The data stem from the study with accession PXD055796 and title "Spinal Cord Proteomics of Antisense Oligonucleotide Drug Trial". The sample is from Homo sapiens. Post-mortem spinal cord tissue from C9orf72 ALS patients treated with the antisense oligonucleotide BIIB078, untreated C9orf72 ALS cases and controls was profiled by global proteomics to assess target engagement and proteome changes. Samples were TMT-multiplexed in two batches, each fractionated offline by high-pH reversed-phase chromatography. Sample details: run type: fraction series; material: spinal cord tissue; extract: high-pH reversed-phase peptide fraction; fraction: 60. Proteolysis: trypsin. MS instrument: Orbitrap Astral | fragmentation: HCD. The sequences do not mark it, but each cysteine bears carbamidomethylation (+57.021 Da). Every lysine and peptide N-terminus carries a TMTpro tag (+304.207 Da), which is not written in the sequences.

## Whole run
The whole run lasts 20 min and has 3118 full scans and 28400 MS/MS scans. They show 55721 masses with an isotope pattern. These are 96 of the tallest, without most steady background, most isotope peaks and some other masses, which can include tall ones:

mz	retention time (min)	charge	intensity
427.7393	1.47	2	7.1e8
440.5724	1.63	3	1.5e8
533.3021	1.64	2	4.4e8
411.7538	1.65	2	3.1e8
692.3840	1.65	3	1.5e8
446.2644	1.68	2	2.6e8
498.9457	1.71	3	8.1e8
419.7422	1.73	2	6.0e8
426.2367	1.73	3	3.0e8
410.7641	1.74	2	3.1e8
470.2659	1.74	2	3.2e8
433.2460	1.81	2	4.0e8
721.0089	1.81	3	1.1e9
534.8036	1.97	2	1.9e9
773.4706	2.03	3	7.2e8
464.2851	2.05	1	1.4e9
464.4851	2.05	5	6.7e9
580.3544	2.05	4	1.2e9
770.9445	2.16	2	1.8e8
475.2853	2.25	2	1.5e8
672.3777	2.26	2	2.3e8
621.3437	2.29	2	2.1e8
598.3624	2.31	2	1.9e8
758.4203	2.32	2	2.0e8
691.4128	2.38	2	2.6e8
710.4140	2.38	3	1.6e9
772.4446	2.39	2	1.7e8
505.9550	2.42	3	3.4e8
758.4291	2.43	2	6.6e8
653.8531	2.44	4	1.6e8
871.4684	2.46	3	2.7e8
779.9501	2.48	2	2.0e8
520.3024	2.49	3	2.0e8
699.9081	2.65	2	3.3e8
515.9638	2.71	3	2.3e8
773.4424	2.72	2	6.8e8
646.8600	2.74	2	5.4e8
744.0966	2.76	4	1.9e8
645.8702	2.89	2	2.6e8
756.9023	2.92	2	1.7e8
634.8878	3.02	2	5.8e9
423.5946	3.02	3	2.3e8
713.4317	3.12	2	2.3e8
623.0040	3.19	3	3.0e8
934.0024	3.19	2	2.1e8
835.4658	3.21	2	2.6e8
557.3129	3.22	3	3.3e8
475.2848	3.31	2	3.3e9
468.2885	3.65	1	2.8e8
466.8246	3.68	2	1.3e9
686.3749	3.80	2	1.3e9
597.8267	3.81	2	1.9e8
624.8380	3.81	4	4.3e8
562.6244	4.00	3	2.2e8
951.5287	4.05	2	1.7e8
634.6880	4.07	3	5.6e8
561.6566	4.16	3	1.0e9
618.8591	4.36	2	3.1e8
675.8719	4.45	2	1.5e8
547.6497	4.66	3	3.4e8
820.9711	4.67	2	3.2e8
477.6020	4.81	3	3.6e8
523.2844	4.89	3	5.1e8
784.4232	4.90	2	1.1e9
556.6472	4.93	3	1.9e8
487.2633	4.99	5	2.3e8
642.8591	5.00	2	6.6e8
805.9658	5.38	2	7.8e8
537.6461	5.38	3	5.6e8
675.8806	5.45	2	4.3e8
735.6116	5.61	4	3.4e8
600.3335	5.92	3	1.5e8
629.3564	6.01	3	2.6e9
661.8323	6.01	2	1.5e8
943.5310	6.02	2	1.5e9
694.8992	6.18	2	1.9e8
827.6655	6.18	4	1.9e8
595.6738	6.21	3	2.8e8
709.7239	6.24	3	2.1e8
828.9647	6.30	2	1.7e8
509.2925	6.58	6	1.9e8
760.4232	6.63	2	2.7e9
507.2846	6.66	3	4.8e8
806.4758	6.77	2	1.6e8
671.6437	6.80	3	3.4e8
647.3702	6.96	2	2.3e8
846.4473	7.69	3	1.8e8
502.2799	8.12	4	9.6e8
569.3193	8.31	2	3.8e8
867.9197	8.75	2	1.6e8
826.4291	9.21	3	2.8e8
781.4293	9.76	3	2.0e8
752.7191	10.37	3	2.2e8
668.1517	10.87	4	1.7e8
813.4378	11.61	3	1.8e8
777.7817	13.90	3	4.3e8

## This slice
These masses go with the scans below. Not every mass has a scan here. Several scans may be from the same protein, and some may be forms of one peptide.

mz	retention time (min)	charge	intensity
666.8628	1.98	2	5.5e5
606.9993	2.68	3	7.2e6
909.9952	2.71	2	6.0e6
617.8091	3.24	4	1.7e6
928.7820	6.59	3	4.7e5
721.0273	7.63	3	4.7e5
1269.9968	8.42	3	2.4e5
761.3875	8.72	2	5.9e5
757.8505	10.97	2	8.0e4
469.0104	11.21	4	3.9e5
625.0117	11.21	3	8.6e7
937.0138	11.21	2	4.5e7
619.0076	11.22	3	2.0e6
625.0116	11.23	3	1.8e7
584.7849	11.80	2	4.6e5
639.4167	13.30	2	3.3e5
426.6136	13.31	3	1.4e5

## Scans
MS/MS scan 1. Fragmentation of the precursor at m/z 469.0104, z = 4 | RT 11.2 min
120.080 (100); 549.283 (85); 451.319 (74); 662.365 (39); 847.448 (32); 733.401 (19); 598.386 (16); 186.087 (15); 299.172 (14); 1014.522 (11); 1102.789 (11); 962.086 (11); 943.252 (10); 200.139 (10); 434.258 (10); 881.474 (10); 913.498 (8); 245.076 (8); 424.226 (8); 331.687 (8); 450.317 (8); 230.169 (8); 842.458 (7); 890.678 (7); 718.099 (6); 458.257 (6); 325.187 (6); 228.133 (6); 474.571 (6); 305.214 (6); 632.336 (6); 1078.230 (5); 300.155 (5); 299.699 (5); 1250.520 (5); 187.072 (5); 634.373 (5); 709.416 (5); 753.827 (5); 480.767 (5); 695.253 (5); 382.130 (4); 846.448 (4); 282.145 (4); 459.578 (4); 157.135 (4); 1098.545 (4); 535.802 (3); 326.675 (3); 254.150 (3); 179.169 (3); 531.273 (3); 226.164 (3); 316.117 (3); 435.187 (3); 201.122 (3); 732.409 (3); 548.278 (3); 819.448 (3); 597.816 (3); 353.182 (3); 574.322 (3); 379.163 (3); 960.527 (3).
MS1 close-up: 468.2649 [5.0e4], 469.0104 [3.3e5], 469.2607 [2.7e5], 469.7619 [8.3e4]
Suggested sequence: EDIANLADEFK
Chance of being right: 0.99
Alternative assignments: none
Peak labels:
- 120.080: imm. F
- 186.087: internal AN
- 187.072: internal AD
- 200.139: internal NL-CO
- 226.164: y1 2+
- 228.133: internal NL
- 245.076: internal DE
- 299.172: internal IAN
- 299.699: y2 2+
- 300.155: internal DIA
- 305.214: whole tag
- 434.258: b1
- 451.319: y1
- 531.273: b2-H2O
- 549.283: b2
- 597.816: y8-NH3 2+
- 598.386: y2
- 634.373: a3
- 662.365: b3
- 709.416: y3-H2O
- 733.401: b4
- 819.448: a5
- 842.458: y4
- 847.448: b5
- 913.498: y5
- 960.527: b6

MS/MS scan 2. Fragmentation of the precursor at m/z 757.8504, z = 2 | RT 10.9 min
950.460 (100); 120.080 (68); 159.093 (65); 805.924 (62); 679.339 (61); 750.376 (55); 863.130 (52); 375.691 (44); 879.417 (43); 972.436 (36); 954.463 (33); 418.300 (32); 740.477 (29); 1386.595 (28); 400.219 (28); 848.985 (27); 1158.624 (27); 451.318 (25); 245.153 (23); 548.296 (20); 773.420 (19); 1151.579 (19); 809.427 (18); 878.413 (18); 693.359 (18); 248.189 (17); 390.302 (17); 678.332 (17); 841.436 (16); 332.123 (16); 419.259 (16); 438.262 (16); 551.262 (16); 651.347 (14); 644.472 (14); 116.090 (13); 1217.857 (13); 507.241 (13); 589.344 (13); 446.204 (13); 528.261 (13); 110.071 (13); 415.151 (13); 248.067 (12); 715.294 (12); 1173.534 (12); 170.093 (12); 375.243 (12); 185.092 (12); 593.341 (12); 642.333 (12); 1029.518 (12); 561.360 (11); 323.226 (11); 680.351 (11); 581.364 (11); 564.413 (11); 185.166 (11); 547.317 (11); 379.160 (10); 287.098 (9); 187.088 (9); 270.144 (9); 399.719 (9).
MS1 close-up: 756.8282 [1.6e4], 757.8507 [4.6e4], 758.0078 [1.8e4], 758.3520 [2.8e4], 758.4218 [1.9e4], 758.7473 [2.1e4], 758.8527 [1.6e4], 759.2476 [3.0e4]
Suggested sequence: DAGMAEAWLCS
Chance of being right: 0.99
Alternative assignments: none
Peak labels:
- 159.093: imm. W
- 248.067: y2-H2O
- 379.160: y3
- 548.296: b3
- 651.347: a4
- 679.339: b4
- 750.376: b5
- 879.417: b6
- 950.460: b7

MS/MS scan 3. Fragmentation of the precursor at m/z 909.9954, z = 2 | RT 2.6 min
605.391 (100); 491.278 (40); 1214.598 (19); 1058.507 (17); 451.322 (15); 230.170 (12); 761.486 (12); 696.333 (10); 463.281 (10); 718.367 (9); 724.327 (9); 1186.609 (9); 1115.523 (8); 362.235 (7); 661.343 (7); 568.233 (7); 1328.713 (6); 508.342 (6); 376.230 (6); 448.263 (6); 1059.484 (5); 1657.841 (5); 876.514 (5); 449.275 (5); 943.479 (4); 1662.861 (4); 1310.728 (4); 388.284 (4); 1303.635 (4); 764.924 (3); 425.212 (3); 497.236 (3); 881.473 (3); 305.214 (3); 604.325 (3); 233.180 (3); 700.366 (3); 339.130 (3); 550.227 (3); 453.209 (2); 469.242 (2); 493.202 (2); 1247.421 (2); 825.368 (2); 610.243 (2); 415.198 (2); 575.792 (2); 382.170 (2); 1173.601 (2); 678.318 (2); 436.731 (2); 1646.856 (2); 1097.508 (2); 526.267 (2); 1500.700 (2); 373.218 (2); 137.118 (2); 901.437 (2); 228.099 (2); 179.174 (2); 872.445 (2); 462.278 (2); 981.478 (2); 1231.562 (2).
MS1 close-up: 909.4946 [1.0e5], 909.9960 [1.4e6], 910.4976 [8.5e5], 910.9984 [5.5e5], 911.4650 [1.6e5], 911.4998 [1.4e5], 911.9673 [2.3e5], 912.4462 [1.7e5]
Suggested sequence: GEP[Oxidation]GGPGADGVPGK
Chance of being right: 0.90
Alternative assignments: none
Peak labels:
- 228.099: internal P[Oxidation]GG
- 305.214: whole tag
- 362.235: b1
- 382.170: internal P[Oxidation]GGPG
- 451.322: y1
- 453.209: internal P[Oxidation]GGPGA
- 463.281: a2
- 491.278: b2
- 497.236: internal PGADGV
- 508.342: y2
- 604.325: b3
- 605.391: y3
- 661.343: b4
- 700.366: b5-H2O
- 718.367: b5
- 761.486: y5
- 872.445: b7
- 876.514: y6
- 943.479: b8
- 1058.507: b9
- 1097.508: b10-H2O
- 1115.523: b10
- 1186.609: a11
- 1214.598: b11
- 1328.713: y12

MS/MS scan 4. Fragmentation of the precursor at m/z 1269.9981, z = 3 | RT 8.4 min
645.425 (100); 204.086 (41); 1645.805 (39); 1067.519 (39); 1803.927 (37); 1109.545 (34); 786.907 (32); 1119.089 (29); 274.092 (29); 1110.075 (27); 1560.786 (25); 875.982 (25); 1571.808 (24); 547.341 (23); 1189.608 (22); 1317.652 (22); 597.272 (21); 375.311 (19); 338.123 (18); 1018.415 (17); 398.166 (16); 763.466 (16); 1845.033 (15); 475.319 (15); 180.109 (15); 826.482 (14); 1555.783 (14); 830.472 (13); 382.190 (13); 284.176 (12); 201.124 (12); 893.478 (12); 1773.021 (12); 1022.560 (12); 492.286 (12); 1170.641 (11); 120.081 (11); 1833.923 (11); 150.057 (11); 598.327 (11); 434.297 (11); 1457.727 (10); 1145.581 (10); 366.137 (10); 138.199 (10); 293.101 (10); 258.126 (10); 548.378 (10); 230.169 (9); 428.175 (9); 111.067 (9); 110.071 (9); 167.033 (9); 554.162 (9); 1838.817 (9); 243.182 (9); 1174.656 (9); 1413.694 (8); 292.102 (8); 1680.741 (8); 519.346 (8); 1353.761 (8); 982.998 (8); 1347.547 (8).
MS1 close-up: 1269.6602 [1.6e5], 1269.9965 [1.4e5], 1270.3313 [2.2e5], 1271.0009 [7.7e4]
Suggested sequence: LEAPDADELPKGEFDPGQDTYQHPPK with an M+1 precursor
Chance of being right: 0.70
Alternative assignments: none of these, probability 0.30
Peak labels:
- 110.071: imm. H
- 120.081: imm. F
- 398.166: internal DPGQ
- 434.297: y1-NH3
- 519.346: a2
- 547.341: b2
- 548.378: y2
- 645.425: y3
- 830.472: b5
- 1110.075: b15-NH3 2+
- 1145.581: b8
- 1174.656: y7
- 1457.727: y10-NH3
- 1571.808: y11
- 1833.923: y13
- 1845.033: b12

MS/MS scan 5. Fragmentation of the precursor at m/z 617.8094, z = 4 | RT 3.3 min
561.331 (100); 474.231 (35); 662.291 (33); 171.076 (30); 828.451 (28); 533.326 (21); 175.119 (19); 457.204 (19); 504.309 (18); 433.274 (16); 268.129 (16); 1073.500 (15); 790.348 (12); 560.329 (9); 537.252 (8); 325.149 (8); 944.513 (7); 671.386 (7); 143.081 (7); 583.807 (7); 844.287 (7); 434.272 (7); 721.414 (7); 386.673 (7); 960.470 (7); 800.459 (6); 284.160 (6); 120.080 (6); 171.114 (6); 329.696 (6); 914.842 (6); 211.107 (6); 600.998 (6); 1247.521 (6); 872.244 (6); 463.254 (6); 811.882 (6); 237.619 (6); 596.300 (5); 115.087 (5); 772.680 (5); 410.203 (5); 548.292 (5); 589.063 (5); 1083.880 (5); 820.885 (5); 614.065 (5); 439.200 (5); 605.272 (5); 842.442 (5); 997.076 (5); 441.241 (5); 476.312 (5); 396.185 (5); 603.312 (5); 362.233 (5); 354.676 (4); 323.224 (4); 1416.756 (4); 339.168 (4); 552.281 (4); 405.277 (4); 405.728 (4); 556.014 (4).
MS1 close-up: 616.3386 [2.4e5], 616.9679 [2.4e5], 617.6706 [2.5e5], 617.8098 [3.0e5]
Suggested sequence: GAAGPP[Oxidation]GPP[Oxidation]GAAGTP[Oxidation]GLQGMP[Oxidation]GER
Chance of being right: 0.70
Alternative assignments: none of these, probability 0.30
Peak labels:
- 115.087: internal AA-CO
- 143.081: internal AA
- 171.076: internal P[Oxidation]G
- 175.119: y1
- 211.107: internal PP[Oxidation]
- 237.619: y4 2+
- 268.129: internal GPP[Oxidation]
- 284.160: internal P[Oxidation]GL
- 325.149: internal GPP[Oxidation]G
- 339.168: internal AGPP[Oxidation]
- 362.233: b1
- 386.673: y7-H2O 2+
- 405.277: a2
- 410.203: internal PP[Oxidation]GAA
- 433.274: b2
- 457.204: y4-NH3
- 474.231: y4
- 476.312: a3
- 504.309: b3
- 537.252: y10 2+
- 561.331: b4
- 605.272: y5
- 662.291: y6
- 790.348: y7
- 800.459: a7
- 811.882: y17-H2O 2+
- 820.885: y17 2+
- 828.451: b7
- 1073.500: y10

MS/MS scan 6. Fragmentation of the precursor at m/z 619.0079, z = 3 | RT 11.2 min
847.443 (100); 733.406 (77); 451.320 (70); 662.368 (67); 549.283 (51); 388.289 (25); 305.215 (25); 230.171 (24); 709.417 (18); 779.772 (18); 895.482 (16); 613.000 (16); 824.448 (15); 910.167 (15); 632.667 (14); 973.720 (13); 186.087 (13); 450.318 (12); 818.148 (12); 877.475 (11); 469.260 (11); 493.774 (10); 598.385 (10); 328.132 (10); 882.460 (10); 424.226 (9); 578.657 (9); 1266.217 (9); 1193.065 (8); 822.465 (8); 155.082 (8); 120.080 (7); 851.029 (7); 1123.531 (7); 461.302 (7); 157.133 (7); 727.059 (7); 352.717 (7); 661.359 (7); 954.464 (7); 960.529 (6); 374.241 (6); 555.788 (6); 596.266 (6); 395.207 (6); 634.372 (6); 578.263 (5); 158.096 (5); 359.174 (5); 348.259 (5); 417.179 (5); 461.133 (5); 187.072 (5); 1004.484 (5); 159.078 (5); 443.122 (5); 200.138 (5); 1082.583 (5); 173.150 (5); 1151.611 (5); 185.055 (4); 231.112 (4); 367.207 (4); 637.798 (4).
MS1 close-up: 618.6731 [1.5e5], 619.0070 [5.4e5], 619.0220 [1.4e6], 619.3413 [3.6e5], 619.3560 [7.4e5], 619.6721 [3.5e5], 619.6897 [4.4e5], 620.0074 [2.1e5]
Relative to scan 1, the neutral mass is about 18.01 Da lighter. The peaks in common include scan 1's b2, b3, b4, b5, b6, y1 and y2. Shifted by that mass: that scan's y4 to 824.448, y5 to 895.482.
Suggested sequence: EDIANLADE[Dehydrated]FK
Chance of being right: 0.70
Alternative assignments: EDIANLAD[Dehydrated]EFK, probability 0.20
These differ only in where the modification sits.
Peak labels under the best match:
- 120.080: imm. F
- 159.078: internal AD-CO
- 186.087: internal AN
- 187.072: internal AD
- 305.215: whole tag
- 451.320: y1
- 549.283: b2
- 598.385: y2
- 613.000: precursor-H2O 3+
- 634.372: a3
- 662.368: b3
- 709.417: y3
- 733.406: b4
- 824.448: y4
- 847.443: b5
- 877.475: y5-H2O
- 895.482: y5
- 960.529: b6

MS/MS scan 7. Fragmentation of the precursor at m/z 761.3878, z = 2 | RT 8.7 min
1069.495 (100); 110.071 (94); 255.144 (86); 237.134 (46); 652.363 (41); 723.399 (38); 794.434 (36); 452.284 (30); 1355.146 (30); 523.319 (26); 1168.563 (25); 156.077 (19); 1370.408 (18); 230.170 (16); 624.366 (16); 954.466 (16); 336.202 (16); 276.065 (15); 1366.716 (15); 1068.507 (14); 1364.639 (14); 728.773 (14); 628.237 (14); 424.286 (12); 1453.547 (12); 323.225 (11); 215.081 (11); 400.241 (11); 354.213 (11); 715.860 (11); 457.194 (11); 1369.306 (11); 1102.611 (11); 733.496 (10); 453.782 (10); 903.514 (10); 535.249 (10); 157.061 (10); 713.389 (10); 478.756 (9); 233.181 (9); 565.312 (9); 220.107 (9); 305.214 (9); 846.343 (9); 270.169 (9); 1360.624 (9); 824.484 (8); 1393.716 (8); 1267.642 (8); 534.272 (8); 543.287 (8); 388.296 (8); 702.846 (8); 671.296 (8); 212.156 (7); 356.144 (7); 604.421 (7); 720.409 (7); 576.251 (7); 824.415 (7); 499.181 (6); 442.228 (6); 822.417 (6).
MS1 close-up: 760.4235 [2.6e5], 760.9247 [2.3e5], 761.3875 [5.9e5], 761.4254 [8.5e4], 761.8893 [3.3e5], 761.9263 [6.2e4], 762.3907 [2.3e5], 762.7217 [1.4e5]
Suggested sequence: FAEAACDVVHV
Chance of being right: 0.99
Alternative assignments: none
Peak labels:
- 110.071: imm. H
- 237.134: y2-H2O
- 255.144: y2
- 276.065: internal CD
- 305.214: whole tag
- 336.202: y3-H2O
- 354.213: y3
- 424.286: a1
- 452.284: b1
- 523.319: b2
- 624.366: a3
- 652.363: b3
- 702.846: b10 2+
- 723.399: b4
- 794.434: b5
- 954.466: b6
- 1069.495: b7
- 1168.563: b8

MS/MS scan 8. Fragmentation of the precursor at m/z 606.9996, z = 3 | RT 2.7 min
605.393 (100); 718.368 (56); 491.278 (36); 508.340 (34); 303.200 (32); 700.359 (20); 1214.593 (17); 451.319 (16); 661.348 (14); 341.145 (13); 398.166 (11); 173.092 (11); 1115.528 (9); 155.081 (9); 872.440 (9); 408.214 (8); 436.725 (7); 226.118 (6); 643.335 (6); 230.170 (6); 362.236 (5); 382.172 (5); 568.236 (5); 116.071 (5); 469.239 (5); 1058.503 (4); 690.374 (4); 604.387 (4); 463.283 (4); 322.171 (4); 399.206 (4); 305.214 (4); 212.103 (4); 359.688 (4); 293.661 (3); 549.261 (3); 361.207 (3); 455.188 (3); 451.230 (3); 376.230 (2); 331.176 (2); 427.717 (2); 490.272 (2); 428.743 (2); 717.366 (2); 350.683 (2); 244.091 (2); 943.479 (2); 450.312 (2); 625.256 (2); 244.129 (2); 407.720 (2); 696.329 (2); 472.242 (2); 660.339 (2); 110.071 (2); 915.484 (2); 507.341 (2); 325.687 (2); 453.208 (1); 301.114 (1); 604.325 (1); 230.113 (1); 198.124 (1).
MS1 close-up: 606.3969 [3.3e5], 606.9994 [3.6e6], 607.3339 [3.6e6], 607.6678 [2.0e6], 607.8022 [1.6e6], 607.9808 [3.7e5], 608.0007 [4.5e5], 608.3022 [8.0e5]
The same neutral mass as scan 3, at another charge and at about the same time. Recurring here: scan 3's b7, b8, b9, b10, b11, y1, y2 and y3.
Suggested sequence: GEP[Oxidation]GGPGADGVPGK
Chance of being right: 0.90
Alternative assignments: none
Peak labels:
- 155.081: internal GP
- 212.103: internal GGP
- 226.118: internal PGA
- 244.091: internal GAD
- 301.114: internal GADG
- 303.200: y3 2+
- 305.214: whole tag
- 341.145: internal PGAD
- 362.236: b1
- 382.172: internal P[Oxidation]GGPG
- 398.166: internal PGADG
- 451.319: y1
- 453.208: internal P[Oxidation]GGPGA
- 463.283: a2
- 491.278: b2
- 508.340: y2
- 604.325: b3
- 605.393: y3
- 643.335: b4-H2O
- 661.348: b4
- 690.374: a5
- 700.359: b5-H2O
- 718.368: b5
- 872.440: b7
- 915.484: a8
- 943.479: b8
- 1058.503: b9
- 1115.528: b10
- 1214.593: b11

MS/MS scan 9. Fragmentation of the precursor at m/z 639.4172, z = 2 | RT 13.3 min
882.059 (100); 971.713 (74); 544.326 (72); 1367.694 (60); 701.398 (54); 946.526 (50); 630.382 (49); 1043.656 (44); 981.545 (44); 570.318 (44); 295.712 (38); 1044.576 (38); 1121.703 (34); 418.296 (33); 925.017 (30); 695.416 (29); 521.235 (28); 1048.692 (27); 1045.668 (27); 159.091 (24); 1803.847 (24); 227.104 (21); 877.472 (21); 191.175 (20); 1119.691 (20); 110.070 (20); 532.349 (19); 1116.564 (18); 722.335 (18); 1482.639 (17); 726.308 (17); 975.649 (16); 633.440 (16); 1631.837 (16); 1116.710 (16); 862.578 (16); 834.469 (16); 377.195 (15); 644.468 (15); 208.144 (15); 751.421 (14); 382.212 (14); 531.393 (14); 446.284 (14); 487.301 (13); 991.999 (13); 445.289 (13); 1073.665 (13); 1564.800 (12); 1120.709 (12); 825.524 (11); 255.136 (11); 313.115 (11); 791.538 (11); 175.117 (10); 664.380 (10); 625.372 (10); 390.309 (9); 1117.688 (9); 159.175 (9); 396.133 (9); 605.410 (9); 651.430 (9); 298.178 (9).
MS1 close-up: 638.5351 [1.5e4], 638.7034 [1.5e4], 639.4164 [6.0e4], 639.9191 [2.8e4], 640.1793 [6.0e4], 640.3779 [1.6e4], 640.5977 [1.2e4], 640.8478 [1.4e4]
Suggested sequence: LLLFAIQR
Chance of being right: 0.90
Alternative assignments: none
Peak labels:
- 175.117: y1
- 390.309: a1
- 418.296: b1
- 487.301: y4
- 531.393: b2
- 644.468: b3
- 791.538: b4
- 862.578: b5
- 975.649: b6

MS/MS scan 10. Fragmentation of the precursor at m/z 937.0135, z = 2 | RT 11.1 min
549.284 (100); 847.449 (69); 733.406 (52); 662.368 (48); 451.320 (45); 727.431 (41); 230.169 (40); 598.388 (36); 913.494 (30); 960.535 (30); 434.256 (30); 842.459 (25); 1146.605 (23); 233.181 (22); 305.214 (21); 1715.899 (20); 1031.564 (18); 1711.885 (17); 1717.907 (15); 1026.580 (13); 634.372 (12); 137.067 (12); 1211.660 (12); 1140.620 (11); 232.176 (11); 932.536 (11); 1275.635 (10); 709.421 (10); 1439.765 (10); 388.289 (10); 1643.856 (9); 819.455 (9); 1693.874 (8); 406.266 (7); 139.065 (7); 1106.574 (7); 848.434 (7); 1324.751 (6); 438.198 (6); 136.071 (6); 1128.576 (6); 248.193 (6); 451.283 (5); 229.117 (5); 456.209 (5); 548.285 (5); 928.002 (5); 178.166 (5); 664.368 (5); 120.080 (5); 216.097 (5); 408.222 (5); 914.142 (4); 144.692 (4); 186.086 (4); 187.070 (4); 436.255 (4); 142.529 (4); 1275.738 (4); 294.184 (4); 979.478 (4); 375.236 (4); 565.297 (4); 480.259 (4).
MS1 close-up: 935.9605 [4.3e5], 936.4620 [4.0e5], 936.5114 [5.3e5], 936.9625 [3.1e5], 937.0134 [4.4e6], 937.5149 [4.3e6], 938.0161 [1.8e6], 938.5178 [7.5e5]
The same neutral mass as scan 1, at another charge and at about the same time. Recurring here: scan 1's b3, b4, b5, b6, y1, y2, y4 and y5.
Suggested sequence: EDIANLADEFK
Chance of being right: 0.99
Alternative assignments: none
Peak labels:
- 120.080: imm. F
- 186.086: internal AN
- 187.070: internal AD
- 229.117: internal DI
- 305.214: whole tag
- 406.266: a1
- 434.256: b1
- 451.320: y1
- 549.284: b2
- 598.388: y2
- 634.372: a3
- 662.368: b3
- 709.421: y3-H2O
- 727.431: y3
- 733.406: b4
- 819.455: a5
- 842.459: y4
- 847.449: b5
- 913.494: y5
- 928.002: precursor-H2O 2+
- 932.536: a6
- 960.535: b6
- 1026.580: y6
- 1031.564: b7
- 1128.576: b8-H2O
- 1140.620: y7
- 1146.605: b8
- 1211.660: y8
- 1275.635: b9
- 1324.751: y9
- 1439.765: y10

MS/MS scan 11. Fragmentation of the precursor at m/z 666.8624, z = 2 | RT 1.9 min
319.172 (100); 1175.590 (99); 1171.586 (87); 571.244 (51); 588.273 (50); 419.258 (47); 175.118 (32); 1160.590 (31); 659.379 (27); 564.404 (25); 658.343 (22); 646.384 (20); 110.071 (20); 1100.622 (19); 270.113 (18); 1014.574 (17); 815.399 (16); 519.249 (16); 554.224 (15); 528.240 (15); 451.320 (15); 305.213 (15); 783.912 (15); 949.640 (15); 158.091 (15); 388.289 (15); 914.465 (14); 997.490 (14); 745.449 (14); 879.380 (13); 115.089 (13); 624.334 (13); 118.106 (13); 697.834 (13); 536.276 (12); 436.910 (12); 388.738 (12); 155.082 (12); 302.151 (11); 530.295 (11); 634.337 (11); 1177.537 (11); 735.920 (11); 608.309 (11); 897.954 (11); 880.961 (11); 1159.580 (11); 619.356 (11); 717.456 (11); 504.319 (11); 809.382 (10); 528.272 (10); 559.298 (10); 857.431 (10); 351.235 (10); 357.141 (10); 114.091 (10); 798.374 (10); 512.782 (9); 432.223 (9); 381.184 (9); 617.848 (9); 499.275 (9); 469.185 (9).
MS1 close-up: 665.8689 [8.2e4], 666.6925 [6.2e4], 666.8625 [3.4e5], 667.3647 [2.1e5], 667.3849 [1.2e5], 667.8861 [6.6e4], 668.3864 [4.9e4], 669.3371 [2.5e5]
Suggested sequence: NVAGVPGDSGR
Chance of being right: 0.99
Alternative assignments: none
Peak labels:
- 158.091: y1-NH3
- 175.118: y1
- 305.213: whole tag
- 319.172: y3
- 357.141: internal PGDS
- 419.258: b1
- 571.244: y6-NH3
- 588.273: y6
- 646.384: b4
- 658.343: precursor-NH3 2+
- 717.456: a5
- 745.449: b5
- 798.374: y9-NH3
- 815.399: y9
- 914.465: y10

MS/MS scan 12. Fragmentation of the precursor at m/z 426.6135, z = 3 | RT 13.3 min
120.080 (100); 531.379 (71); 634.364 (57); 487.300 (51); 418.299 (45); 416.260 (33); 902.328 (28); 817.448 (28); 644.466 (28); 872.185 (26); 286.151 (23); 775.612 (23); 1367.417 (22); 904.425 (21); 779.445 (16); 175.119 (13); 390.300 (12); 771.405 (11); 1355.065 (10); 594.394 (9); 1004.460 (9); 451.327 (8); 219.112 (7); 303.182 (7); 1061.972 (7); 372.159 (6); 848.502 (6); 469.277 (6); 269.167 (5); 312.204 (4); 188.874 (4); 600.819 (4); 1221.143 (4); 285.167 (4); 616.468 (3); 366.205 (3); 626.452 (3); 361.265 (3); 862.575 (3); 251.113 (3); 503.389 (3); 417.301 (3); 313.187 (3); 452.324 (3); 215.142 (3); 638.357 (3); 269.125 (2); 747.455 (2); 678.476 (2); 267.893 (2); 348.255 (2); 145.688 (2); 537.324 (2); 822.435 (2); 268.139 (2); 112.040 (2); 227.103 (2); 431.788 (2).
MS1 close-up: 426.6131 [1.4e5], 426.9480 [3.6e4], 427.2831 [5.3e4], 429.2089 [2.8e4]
The same neutral mass as scan 9, in a different charge state and at about the same time. Recurring here: scan 9's b1, b3, b5, y1 and y4.
Suggested sequence: LLLFAIQR
Chance of being right: 0.99
Alternative assignments: none
Peak labels:
- 120.080: imm. F
- 175.119: y1
- 219.112: internal FA
- 285.167: y2-H2O
- 286.151: y2-NH3
- 303.182: y2
- 313.187: internal AIQ
- 390.300: a1
- 416.260: y3
- 418.299: b1
- 487.300: y4
- 503.389: a2
- 531.379: b2
- 616.468: a3
- 626.452: b3-H2O
- 634.364: y5
- 644.466: b3
- 747.455: y6
- 862.575: b5

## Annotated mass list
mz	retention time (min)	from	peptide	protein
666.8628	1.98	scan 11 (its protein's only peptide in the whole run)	NVAGVPGDSGR	HK3 (rests on one peptide)
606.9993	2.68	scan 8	GEP[Oxidation]GGPGADGVPGK	COL3A1
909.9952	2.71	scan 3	GEP[Oxidation]GGPGADGVPGK	COL3A1
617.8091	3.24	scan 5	GAAGPP[Oxidation]GPP[Oxidation]GAAGTP[Oxidation]GLQGMP[Oxidation]GER (uncertain)	COL3A1, if the peptide is right
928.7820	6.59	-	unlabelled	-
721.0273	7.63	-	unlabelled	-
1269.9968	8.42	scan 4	LEAPDADELPKGEFDPGQDTYQHPPK with an M+1 precursor (uncertain)	ACO2, if the peptide is right
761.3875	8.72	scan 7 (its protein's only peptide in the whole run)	FAEAACDVVHV	CD38 (rests on one peptide)
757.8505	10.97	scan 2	DAGMAEAWLCS	SPTBN2
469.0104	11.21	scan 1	EDIANLADEFK	ACO2
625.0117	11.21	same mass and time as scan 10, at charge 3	EDIANLADEFK	ACO2
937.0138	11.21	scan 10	EDIANLADEFK	ACO2
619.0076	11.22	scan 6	EDIANLADE[Dehydrated]FK (site uncertain)	ACO2
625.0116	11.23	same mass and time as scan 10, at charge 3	EDIANLADEFK	ACO2
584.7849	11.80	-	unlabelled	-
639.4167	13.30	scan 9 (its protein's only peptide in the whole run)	LLLFAIQR	VPS53 (rests on one peptide)
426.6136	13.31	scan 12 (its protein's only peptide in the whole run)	LLLFAIQR	VPS53 (rests on one peptide)